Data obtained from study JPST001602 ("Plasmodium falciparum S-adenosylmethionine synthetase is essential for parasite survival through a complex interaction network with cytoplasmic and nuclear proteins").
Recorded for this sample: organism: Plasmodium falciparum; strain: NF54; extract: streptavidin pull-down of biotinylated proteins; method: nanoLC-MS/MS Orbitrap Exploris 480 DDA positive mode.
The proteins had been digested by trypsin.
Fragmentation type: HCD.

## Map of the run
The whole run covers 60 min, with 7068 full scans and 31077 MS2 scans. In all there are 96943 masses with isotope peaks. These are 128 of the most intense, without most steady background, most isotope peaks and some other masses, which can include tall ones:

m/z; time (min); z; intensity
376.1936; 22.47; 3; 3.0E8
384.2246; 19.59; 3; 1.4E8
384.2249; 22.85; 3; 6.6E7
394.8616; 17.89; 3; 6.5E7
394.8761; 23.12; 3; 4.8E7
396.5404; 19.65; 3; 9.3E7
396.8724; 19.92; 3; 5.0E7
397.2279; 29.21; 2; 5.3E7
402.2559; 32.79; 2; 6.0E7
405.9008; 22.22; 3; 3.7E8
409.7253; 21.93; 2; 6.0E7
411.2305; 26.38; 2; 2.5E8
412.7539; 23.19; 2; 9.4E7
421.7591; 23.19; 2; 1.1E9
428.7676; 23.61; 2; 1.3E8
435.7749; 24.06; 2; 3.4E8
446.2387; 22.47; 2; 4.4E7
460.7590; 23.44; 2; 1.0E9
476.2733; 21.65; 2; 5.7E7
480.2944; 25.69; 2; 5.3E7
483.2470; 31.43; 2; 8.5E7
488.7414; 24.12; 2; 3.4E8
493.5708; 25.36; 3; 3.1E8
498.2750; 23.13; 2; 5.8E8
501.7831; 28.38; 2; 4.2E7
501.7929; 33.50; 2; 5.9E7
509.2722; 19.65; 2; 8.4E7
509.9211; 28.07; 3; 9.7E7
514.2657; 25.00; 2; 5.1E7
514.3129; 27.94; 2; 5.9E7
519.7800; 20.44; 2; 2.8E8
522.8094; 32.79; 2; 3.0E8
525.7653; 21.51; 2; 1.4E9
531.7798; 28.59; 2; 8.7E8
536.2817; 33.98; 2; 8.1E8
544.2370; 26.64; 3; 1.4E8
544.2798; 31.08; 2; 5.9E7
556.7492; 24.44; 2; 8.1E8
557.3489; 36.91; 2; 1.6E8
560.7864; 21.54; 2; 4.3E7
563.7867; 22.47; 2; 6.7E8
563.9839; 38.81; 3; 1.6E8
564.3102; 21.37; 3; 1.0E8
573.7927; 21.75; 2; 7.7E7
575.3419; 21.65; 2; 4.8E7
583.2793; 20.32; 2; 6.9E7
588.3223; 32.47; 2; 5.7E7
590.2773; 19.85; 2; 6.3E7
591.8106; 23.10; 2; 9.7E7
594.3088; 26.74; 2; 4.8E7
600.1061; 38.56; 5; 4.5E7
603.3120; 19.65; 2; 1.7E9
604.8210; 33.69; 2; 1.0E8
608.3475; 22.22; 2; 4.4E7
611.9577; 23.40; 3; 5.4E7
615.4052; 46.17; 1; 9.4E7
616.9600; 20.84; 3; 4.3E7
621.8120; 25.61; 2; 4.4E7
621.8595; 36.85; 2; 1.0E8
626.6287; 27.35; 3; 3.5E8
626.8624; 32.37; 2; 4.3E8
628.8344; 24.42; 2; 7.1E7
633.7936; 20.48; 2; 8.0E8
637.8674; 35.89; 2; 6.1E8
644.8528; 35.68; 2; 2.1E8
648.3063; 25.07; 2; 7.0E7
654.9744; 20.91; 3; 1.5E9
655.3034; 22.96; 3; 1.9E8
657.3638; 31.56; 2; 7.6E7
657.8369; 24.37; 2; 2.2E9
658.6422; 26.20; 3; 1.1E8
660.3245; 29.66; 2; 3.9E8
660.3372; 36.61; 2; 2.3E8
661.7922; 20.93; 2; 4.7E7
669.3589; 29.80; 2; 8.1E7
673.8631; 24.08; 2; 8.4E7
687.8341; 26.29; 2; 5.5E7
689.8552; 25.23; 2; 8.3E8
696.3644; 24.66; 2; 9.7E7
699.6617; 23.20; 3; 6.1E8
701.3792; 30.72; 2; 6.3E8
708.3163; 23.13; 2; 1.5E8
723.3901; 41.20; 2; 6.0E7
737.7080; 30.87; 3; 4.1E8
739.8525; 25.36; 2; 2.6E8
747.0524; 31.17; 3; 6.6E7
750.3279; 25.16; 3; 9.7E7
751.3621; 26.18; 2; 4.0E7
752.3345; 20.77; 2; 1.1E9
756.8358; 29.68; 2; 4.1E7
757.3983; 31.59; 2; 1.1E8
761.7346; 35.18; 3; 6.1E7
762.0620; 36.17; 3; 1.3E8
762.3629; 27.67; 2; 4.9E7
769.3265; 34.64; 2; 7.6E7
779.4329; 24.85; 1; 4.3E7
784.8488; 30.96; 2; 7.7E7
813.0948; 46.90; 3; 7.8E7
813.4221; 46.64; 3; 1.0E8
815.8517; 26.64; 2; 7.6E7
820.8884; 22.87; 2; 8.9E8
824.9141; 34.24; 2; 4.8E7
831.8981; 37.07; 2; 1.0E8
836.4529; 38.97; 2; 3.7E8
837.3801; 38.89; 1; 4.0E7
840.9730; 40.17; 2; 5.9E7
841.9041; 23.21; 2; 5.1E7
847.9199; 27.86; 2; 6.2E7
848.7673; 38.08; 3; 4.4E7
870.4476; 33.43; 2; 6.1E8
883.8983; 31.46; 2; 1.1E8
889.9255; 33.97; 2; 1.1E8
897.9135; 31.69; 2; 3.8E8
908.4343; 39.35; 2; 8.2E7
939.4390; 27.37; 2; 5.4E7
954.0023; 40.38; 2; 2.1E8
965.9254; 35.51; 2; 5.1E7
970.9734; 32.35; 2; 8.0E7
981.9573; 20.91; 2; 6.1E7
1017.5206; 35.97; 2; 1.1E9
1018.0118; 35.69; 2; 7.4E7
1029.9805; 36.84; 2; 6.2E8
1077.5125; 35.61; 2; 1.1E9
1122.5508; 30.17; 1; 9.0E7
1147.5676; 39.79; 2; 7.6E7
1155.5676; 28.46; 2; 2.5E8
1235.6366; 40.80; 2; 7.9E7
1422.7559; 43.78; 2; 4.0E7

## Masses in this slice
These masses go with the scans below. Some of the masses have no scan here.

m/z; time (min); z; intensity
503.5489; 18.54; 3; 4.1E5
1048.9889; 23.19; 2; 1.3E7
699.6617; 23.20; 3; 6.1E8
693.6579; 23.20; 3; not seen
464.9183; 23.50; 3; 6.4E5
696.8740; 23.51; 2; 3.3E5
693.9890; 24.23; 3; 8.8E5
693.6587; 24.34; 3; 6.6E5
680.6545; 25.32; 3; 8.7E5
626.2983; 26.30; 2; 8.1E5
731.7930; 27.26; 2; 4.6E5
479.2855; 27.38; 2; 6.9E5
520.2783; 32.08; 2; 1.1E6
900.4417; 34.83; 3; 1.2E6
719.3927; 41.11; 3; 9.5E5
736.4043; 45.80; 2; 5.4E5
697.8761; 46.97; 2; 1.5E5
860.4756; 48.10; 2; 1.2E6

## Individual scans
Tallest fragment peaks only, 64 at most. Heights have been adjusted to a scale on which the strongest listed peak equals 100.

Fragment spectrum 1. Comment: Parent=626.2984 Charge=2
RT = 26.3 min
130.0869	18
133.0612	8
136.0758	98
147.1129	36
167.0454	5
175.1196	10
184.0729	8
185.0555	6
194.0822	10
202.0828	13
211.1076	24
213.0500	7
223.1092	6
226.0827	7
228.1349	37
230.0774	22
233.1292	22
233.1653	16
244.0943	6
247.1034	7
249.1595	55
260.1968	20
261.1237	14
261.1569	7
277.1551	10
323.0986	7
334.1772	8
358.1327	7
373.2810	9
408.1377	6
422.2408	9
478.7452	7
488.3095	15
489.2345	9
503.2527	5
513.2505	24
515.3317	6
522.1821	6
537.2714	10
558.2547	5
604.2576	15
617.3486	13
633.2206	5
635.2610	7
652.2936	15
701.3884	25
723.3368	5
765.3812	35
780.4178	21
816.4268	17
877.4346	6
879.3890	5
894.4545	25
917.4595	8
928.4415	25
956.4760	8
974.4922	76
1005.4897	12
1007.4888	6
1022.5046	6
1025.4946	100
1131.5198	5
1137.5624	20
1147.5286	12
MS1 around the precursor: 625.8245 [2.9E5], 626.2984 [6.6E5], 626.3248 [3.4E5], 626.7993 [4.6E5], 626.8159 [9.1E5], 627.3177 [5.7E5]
Suggested sequence: NDQNYEDLLK [0.99]
Labelled peaks:
imm. Y: 136.0758
y1+: 147.1129
y7+: 894.4545
b2+: 230.0774
y6+: 780.4178
y9+: 1137.5624
y2+: 260.1968
y1-NH3+: 130.0869
y4+: 488.3095
y5+: 617.3486
a2+: 202.0828
y8-NH3+: 1005.4897
y3+: 373.2810
b2-NH3+: 213.0500
b3+: 358.1327
int(YED): 408.1377
y8+: 1022.5046
int(NYED): 522.1821
y7-NH3+: 877.4346
y8-NH3++: 503.2527
Likely interfering peptide: VQPYLDDFQK [z=2] - b2+ 228.1349, y3+ 422.2408, y5+ 652.2936, y6+ 765.3812, y7+ 928.4415, y8+ 1025.4946

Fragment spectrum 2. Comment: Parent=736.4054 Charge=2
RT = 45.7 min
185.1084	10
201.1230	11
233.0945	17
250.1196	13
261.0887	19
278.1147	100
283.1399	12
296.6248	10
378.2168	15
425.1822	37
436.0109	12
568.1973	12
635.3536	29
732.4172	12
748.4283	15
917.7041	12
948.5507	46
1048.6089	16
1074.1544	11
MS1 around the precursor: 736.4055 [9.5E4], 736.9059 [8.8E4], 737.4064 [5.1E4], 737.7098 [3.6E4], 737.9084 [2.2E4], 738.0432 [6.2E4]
Suggested sequence: YNFVTVLFNNLK [0.90]
Labelled peaks:
b2+: 278.1147
y8+: 948.5507
b3+: 425.1822
y5+: 635.3536
b2-NH3+: 261.0887
y6+: 748.4283
a2+: 250.1196
int(VT): 201.1230

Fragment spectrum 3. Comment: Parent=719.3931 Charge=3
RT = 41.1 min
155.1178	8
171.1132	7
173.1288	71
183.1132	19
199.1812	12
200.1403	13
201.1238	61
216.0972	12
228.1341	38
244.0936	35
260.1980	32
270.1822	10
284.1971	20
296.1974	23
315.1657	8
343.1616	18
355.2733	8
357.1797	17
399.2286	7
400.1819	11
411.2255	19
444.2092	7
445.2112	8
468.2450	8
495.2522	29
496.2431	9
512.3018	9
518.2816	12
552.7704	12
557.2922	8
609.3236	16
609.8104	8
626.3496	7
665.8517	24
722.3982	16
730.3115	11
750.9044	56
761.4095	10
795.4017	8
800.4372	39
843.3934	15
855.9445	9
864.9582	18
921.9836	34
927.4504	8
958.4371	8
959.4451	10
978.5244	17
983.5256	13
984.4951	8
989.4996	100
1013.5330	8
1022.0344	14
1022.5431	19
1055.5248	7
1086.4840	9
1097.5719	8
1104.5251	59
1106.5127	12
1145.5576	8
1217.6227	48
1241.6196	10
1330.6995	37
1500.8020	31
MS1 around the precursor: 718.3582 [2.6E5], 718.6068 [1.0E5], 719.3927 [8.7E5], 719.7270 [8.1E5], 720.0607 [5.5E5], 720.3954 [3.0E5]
Suggested sequence: LSINEVGLLIDPMKDEELK [0.99]
Labelled peaks:
y8+: 989.4996
a2+: 173.1288
b2+: 201.1238
y9+: 1104.5251
y13++: 750.9044
y10+: 1217.6227
y14++: 800.4372
int(IN): 228.1341
y11+: 1330.6995
int(NE): 244.0936
y16++: 921.9836
y2+: 260.1980
y13+: 1500.8020
y8++: 495.2522
y11++: 665.8517
b3-H2O+: 296.1974
int(GLL): 284.1971
b2-H2O+: 183.1132
y18++ isotope: 1022.5431
b4-NH3+: 411.2255
y15++: 864.9582
int(NEV): 343.1616
int(INE): 357.1797
y17++: 978.5244
y12++: 722.3982
y18++: 1022.0344
int(IN-CO): 200.1403
y9++: 552.7704
int(NE-CO): 216.0972
y4+: 518.2816
int(NEVG): 400.1819
int(PMKDEE): 730.3115
int(VGL): 270.1822
y6+: 761.4095
y15-H2O++: 855.9445
b5+: 557.2922
y18-NH3++: 1013.5330
int(SIN): 315.1657
int(GL): 171.1132
int(SINE): 444.2092

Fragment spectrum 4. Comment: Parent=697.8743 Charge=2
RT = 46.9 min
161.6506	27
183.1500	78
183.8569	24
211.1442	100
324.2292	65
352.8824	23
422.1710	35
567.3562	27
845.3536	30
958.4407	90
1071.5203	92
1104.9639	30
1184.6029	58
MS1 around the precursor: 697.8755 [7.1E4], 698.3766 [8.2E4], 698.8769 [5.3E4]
Suggested sequence: IPLILEFFC[Carbamidomethyl]DK [0.99]
Labelled peaks:
b2+: 211.1442
y8+: 1071.5203
y7+: 958.4407
a2+: 183.1500
b3+: 324.2292
y9+: 1184.6029
y3+: 422.1710
y6+: 845.3536

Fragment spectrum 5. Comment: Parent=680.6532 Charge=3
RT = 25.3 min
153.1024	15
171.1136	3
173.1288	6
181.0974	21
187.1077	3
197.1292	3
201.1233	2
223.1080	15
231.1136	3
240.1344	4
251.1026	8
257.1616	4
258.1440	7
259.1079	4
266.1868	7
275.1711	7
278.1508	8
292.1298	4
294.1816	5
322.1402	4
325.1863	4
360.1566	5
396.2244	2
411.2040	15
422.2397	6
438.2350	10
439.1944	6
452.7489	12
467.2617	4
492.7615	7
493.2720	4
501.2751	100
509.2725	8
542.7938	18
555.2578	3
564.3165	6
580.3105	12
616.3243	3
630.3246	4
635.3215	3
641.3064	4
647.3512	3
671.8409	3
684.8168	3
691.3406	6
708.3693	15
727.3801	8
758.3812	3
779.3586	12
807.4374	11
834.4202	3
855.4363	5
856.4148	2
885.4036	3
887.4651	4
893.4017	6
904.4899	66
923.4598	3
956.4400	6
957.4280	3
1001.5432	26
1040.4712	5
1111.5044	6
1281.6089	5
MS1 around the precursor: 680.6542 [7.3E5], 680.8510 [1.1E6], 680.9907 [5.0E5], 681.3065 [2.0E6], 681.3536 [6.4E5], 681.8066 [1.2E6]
Suggested sequence: VSIDEQSPDIAQCVHENR [0.70]
Labelled peaks:
y8+: 956.4400
y11+: 1281.6089
y11++: 641.3064
y12++: 684.8168
y7+: 885.4036
b2+: 187.1077
y4+: 555.2578
b8+: 856.4148

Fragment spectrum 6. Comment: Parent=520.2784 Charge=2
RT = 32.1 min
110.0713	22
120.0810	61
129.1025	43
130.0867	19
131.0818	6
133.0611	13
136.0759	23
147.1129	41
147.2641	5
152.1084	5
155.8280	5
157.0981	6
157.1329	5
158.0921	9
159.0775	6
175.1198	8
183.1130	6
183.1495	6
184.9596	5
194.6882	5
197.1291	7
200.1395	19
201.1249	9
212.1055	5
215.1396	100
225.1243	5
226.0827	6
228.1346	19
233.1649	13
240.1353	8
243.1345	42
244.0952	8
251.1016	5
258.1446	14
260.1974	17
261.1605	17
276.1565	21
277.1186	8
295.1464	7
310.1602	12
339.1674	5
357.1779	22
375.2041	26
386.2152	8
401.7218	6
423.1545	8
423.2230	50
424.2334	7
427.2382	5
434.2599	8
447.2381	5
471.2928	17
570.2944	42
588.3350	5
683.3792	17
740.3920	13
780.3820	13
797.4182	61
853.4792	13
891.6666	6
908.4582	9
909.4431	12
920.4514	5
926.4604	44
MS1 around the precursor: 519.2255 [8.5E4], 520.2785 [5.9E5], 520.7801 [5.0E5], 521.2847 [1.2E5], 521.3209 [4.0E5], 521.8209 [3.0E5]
Suggested sequence: LENLFFEK [0.99]
Labelled peaks:
a2+: 215.1396
imm. F: 120.0810
y6+: 797.4182
y3+: 423.2230
y7+: 926.4604
y1-H2O+: 129.1025
y4+: 570.2944
b2+: 243.1345
y1+: 147.1129
int(NLF): 375.2041
b3+: 357.1779
y2+: 276.1565
int(NL-CO): 200.1395
y1-NH3+: 130.0867
int(NL): 228.1346
int(LF): 261.1605
y5+: 683.3792
y2-H2O+: 258.1446
int(LF-CO): 233.1649
y7-NH3+: 909.4431
y7-H2O+: 908.4582
int(EN): 244.0952
int(FE): 277.1186
int(FF): 295.1464
int(EN-H2O): 226.0827
b3-H2O+: 339.1674
b2-H2O+: 225.1243

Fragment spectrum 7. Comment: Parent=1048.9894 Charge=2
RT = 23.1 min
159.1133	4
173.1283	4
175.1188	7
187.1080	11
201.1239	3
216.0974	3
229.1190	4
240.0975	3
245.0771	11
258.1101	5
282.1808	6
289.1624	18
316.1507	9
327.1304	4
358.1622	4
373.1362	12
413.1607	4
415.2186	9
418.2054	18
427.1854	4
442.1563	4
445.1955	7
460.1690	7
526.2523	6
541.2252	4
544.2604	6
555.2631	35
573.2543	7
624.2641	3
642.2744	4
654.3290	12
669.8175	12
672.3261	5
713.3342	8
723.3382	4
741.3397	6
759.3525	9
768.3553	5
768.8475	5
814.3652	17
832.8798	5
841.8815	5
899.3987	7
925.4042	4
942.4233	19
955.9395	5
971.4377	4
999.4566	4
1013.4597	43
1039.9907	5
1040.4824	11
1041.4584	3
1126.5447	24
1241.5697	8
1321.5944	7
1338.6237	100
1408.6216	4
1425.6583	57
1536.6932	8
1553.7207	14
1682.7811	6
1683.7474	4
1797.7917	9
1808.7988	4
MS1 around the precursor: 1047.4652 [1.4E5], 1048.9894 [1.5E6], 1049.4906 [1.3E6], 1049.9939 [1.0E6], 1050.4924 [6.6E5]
Suggested sequence: VSIDEQSPDIAQC[Carbamidomethyl]VHENR [0.99]
Labelled peaks:
y11+: 1338.6237
y12+: 1425.6583
y8+: 1013.4597
y4+: 555.2631
y9+: 1126.5447
y7+: 942.4233
y3+: 418.2054
y2+: 289.1624
y6+: 814.3652
y13+: 1553.7207
int(DEQ): 373.1362
y5+: 654.3290
y11++: 669.8175
precursor-NH3++: 1040.4824
int(DE): 245.0771
b2+: 187.1080
int(SID): 316.1507
b4+: 415.2186
y15+: 1797.7917
b7+: 759.3525
y13-NH3+: 1536.6932
y10+: 1241.5697
y12++: 713.3342
y11-NH3+: 1321.5944
y15++: 899.3987
int(SIDE): 445.1955
y1+: 175.1188
int(DEQS): 460.1690
b3-H2O+: 282.1808
b7-H2O+: 741.3397
b5-H2O+: 526.2523
b5+: 544.2604
y14++: 841.8815
y13-NH3++: 768.8475
b6+: 672.3261
precursor-H2O++: 1039.9907
y16++: 955.9395
y13-H2O++: 768.3553
y14-H2O++: 832.8798
int(EQ): 258.1101
a2+: 159.1133
b9+: 971.4377
int(ID): 229.1190
y12-NH3+: 1408.6216
y17++: 999.4566
int(IDE): 358.1622
b16+: 1808.7988
int(SI-CO): 173.1283
y7-NH3+: 925.4042
int(SI): 201.1239
int(QS): 216.0974
int(EQ-H2O): 240.0975

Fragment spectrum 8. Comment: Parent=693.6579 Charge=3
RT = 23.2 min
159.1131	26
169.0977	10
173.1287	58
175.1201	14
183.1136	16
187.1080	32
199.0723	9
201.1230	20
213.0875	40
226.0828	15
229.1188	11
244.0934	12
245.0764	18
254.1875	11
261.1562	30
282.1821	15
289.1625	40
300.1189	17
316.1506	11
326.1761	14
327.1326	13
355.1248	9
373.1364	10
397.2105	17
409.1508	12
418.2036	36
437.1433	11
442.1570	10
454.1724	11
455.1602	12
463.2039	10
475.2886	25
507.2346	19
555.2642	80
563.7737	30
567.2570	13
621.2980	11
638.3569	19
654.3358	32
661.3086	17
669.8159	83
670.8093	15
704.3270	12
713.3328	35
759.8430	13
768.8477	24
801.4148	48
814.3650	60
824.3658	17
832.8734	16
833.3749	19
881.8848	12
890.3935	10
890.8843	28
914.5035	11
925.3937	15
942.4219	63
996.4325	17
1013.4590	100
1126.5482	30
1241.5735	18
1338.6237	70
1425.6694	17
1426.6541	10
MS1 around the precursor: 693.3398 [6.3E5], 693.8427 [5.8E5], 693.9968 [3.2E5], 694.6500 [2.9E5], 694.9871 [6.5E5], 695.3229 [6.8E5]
Suggested sequence: VSIDE[Dehydrated]QSPDIAQC[Carbamidomethyl]VHENR [0.40]; VSID[Dehydrated]EQSPDIAQC[Carbamidomethyl]VHENR [0.35]; VSIDEQS[Dehydrated]PDIAQC[Carbamidomethyl]VHENR [0.10]
Positional isomers that this scan does not fully resolve.
Labelled peaks (best match):
y8+: 1013.4590
y11++: 669.8159
y4+: 555.2642
y11+: 1338.6237
y7+: 942.4219
y6+: 814.3650
int(SI-CO): 173.1287
int(PD): 213.0875
y2+: 289.1625
y3+: 418.2036
y12++: 713.3328
y5+: 654.3358
b2+: 187.1080
y9+: 1126.5482
y9++: 563.7737
a2+: 159.1131
y13-NH3++: 768.8477
int(SI): 201.1230
y8++: 507.2346
y14++ isotope: 833.3749
y10+: 1241.5735
y8-NH3+: 996.4325
y14-NH3++: 824.3658
b4-H2O+: 397.2105
y12+: 1425.6694
y11-NH3++: 661.3086
int(SPD): 300.1189
y14++: 832.8734
int(SI-H2O): 183.1136
b3-H2O+: 282.1821
y7-NH3+: 925.3937
int(EN-H2O): 226.0828
y1+: 175.1201
int(E[Dehydrated]QS): 327.1326
y12-H2O++: 704.3270
y15-NH3++: 881.8848
int(EN): 244.0934
int(ID): 229.1188
int(SID): 316.1506
int(DE[Dehydrated]QS): 442.1570
y7-NH3++: 463.2039
y15++: 890.3935
b2-H2O+: 169.0977
int(DE[Dehydrated]Q): 355.1248

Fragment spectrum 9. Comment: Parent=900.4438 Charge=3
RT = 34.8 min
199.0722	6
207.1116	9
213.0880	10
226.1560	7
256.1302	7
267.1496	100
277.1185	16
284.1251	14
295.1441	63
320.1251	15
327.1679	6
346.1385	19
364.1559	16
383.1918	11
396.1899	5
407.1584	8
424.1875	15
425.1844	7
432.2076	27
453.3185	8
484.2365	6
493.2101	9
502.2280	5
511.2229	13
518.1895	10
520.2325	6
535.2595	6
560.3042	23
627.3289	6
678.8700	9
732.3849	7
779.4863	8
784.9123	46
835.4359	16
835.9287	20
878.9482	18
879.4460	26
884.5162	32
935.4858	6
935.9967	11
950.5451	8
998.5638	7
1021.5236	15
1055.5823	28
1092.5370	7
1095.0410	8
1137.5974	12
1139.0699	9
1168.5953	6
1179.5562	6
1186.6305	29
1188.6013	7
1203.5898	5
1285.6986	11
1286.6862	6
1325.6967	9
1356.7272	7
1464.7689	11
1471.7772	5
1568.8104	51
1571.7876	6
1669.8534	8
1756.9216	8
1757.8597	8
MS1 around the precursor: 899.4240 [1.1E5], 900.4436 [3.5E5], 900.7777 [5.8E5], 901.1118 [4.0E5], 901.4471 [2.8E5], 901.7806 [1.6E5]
Suggested sequence: none found

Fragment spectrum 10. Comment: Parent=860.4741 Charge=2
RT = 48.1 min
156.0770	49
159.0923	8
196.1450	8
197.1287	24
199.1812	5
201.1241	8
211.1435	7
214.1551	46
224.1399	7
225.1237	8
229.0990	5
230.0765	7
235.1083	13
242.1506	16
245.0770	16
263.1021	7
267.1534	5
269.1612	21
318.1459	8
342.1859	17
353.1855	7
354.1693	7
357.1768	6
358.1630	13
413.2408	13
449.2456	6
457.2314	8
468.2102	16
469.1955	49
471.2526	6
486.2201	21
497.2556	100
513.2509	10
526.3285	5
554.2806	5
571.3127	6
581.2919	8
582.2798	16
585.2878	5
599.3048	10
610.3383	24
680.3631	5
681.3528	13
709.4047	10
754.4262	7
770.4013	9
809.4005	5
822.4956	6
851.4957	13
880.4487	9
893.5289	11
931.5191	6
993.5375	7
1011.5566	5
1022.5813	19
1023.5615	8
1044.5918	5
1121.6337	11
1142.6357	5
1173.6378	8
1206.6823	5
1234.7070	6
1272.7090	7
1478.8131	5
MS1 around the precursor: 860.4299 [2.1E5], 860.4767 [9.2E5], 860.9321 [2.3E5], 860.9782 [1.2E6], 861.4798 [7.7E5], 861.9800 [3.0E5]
Suggested sequence: QIEDLVEAIVLPMLH [0.99]
Labelled peaks:
y4+: 497.2556
y1+: 156.0770
b4-NH3+: 469.1955
a2+: 214.1551
y5+: 610.3383
y2+: 269.1612
b4+: 486.2201
y9+: 1022.5813
int(LPM): 342.1859
int(ED): 245.0770
b5-NH3+: 582.2798
b2+: 242.1506
b4-H2O+: 468.2102
int(LVEA): 413.2408
b6-NH3+: 681.3528
int(IED): 358.1630
y8+: 893.5289
y10+: 1121.6337
b5+: 599.3048
y6+: 709.4047
b8-H2O+: 880.4487
b5-H2O+: 581.2919
int(EDLV): 457.2314
b2-NH3+: 225.1237
int(LP): 211.1435
b3-H2O+: 353.1855
b2-H2O+: 224.1399
b3-NH3+: 354.1693
a5+: 571.3127
y7+: 822.4956
b6-H2O+: 680.3631
b7-H2O+: 809.4005
int(PM): 229.0990

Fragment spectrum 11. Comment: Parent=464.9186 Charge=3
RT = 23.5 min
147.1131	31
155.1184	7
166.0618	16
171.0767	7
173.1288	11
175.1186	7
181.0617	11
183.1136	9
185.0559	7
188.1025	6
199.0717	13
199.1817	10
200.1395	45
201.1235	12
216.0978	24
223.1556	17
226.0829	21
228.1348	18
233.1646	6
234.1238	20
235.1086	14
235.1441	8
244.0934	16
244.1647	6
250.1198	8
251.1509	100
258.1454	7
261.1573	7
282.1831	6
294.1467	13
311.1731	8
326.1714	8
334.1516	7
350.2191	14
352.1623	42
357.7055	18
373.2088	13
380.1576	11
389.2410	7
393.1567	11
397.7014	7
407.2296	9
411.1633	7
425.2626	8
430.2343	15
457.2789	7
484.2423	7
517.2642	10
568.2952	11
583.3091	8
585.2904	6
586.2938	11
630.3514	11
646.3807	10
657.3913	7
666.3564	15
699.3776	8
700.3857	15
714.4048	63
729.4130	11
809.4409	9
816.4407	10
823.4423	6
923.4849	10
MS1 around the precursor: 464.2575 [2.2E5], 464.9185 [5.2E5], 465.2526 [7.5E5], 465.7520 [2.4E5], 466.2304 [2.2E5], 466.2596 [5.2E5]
Suggested sequence: ENIINYEEIKK [0.90]
Labelled peaks:
y1+: 147.1131
a2+: 216.0978
b2-H2O+: 226.0829
b2+: 244.0934
y7+: 923.4849
y5+: 646.3807
y6+: 809.4409

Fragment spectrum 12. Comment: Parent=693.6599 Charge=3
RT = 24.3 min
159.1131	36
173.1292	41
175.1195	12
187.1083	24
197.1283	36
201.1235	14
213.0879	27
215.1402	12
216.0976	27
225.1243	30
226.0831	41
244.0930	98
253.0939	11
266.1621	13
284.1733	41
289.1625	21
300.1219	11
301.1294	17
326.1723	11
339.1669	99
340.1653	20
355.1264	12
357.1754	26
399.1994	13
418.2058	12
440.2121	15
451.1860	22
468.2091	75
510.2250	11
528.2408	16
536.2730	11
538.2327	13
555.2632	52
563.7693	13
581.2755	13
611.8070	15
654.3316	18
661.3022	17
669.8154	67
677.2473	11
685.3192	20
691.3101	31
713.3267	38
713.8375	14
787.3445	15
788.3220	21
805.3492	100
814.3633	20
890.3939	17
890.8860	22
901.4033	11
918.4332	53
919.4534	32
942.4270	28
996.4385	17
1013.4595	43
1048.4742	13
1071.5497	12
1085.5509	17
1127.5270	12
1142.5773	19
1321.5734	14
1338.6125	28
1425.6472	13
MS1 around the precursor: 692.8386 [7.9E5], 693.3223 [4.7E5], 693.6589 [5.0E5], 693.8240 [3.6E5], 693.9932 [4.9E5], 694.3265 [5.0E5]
Compared with scan 7, the neutral mass is about 18.01 Da lighter. Shared peaks include that scan's y4+, y5+, y6+, y7+, y8+, y11+, y11++ and y12++. Shifted by that mass, divided by the ion's charge: scan 7's y15++ to 890.3939.
Suggested sequence: VSID[Dehydrated]EQSPDIAQC[Carbamidomethyl]VHENR [0.60]; VSIDE[Dehydrated]QSPDIAQC[Carbamidomethyl]VHENR [0.30]
Positional isomers that this scan does not fully resolve.
Labelled peaks (best match):
int(ID[Dehydrated]EQ): 468.2091
y11++: 669.8154
y4+: 555.2632
y8+: 1013.4595
y12++: 713.3267
a2+: 159.1131
y7+: 942.4270
y11+: 1338.6125
b2+: 187.1083
y2+: 289.1625
y6+: 814.3633
y5+: 654.3316
y11-NH3++: 661.3022
y15++: 890.3939
y8-NH3+: 996.4385
y9++: 563.7693
y4-NH3+: 538.2327
b13+: 1425.6472
int(D[Dehydrated]EQ): 355.1264
y1+: 175.1195
y3+: 418.2058
int(PDI): 326.1723
int(SPD): 300.1219

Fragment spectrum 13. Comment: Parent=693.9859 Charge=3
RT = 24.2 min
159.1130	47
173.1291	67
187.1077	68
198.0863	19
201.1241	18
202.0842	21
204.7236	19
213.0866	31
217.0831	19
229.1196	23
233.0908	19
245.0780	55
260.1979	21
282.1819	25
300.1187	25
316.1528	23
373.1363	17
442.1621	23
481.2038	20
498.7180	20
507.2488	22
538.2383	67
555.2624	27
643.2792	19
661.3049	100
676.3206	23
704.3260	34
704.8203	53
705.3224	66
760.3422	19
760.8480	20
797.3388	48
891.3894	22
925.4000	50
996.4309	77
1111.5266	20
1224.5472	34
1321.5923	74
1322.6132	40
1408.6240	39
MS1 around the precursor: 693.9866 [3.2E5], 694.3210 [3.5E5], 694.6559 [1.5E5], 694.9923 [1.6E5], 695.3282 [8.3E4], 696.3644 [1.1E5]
Compared with scan 7, this peptide measures about 17.03 Da lighter. Recurring here: that scan's b2+. Moved by the same mass: that scan's y4+ to 538.2383, y6+ to 797.3388, y7+ to 925.4000, y8+ to 996.4309, y10+ to 1224.5472.
Suggested sequence: VSIDEQSPDIAQC[Carbamidomethyl]VHEN[Ammonia-loss]R [0.70]
Labelled peaks:
y11++: 661.3049
y8+: 996.4309
y11+: 1321.5923
b2+: 187.1077
y4+: 538.2383
int(SI-CO): 173.1291
y12++ isotope: 705.3224
int(DE): 245.0780
y12++: 704.8203
y7+: 925.4000
y6+: 797.3388
a2+: 159.1130
y12+: 1408.6240
y10+: 1224.5472
int(PD): 213.0866
y9++: 555.2624
b3-H2O+: 282.1819
int(SPD): 300.1187
int(SID): 316.1528
int(ID): 229.1196
y8++: 498.7180
y13-NH3++ isotope: 760.8480
int(DE-CO): 217.0831
y13-NH3++: 760.3422
int(SI): 201.1241
int(DEQ): 373.1363

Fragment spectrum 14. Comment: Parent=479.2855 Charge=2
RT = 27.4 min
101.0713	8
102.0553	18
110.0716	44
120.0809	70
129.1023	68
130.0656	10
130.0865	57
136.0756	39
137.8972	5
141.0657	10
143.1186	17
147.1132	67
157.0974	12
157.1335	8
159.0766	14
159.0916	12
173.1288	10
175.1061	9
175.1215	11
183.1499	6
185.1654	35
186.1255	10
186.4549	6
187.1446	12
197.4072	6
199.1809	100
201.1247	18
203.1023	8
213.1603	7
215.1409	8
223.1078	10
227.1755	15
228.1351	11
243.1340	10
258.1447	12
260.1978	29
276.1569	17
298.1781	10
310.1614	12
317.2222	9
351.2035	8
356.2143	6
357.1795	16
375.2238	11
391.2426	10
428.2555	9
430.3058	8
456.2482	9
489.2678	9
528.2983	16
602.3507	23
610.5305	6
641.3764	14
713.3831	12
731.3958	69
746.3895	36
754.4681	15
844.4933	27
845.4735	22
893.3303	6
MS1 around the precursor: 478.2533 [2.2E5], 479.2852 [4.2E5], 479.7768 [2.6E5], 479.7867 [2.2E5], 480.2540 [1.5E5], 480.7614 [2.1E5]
Suggested sequence: LLELNVEK [0.99]
Labelled peaks:
a2+: 199.1809
y6+: 731.3958
y1-H2O+: 129.1023
y1+: 147.1132
y1-NH3+: 130.0865
y5+: 602.3507
imm. E: 102.0553
y2+: 276.1569
int(ELN): 357.1795
b2+: 227.1755
y6-H2O+: 713.3831
y2-H2O+: 258.1447
y3+: 375.2238
y4+: 489.2678
int(ELNV): 456.2482
b3+: 356.2143

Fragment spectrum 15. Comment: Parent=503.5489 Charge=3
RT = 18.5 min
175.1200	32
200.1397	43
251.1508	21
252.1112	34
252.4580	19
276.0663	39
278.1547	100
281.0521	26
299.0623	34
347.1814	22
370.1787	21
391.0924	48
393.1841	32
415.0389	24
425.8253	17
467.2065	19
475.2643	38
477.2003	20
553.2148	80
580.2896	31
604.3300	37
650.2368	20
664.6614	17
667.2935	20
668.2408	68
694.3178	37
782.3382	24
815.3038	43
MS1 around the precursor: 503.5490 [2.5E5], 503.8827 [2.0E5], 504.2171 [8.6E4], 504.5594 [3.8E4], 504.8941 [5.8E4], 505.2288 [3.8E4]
Suggested sequence: NIHNTNFDC[Carbamidomethyl]DMK [0.99]
Labelled peaks:
y2+: 278.1547
y4+: 553.2148
y5+: 668.2408
int(DC[Carbamidomethyl]D): 391.0924
a2+: 200.1397
y6+: 815.3038
int(DC[Carbamidomethyl]): 276.0663
b6+: 694.3178
int(HN): 252.1112
y3+: 393.1841
b5+: 580.2896
b3-H2O+: 347.1814
int(IH): 251.1508
y5-H2O+: 650.2368

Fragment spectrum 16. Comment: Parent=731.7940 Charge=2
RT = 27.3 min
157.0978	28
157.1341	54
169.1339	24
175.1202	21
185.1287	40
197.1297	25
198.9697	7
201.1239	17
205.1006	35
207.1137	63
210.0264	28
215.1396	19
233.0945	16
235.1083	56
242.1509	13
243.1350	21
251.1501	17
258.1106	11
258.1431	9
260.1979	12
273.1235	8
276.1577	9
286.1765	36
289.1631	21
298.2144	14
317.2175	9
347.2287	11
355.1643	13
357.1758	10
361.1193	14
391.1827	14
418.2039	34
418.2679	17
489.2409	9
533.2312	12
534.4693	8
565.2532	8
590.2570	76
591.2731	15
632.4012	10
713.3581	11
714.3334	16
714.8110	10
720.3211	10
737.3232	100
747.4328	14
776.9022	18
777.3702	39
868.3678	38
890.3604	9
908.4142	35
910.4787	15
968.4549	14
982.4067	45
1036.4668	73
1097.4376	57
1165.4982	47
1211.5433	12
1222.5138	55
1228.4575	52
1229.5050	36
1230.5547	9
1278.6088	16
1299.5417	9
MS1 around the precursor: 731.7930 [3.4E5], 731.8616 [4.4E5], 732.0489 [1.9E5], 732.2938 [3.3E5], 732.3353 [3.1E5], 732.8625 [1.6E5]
Suggested sequence: YAMDNMFGDENR [0.99]
Labelled peaks:
y6+: 737.3232
y5+: 590.2570
a2+: 207.1137
y9+: 1097.4376
b2+: 235.1083
y10+: 1228.4575
y8+: 982.4067
y7+: 868.3678
y3+: 418.2039
y1+: 175.1202
y2+: 289.1631
int(MDN): 361.1193
y4+: 533.2312

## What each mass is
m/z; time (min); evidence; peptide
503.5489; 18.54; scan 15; NIHNTNFDC[Carbamidomethyl]DMK
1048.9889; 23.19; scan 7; VSIDEQSPDIAQC[Carbamidomethyl]VHENR
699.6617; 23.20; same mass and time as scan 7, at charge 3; VSIDEQSPDIAQC[Carbamidomethyl]VHENR
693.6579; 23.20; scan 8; VSIDE[Dehydrated]QSPDIAQC[Carbamidomethyl]VHENR (site uncertain)
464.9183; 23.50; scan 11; ENIINYEEIKK
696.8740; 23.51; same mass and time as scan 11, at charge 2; ENIINYEEIKK
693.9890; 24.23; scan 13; VSIDEQSPDIAQC[Carbamidomethyl]VHEN[Ammonia-loss]R (uncertain)
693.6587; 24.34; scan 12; VSID[Dehydrated]EQSPDIAQC[Carbamidomethyl]VHENR (site uncertain)
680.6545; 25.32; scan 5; VSIDEQSPDIAQCVHENR (uncertain)
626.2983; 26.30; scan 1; NDQNYEDLLK
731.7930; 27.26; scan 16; YAMDNMFGDENR
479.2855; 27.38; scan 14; LLELNVEK
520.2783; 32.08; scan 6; LENLFFEK
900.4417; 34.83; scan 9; unlabelled
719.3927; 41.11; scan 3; LSINEVGLLIDPMKDEELK
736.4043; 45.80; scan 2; YNFVTVLFNNLK
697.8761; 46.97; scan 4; IPLILEFFC[Carbamidomethyl]DK
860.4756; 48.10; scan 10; QIEDLVEAIVLPMLH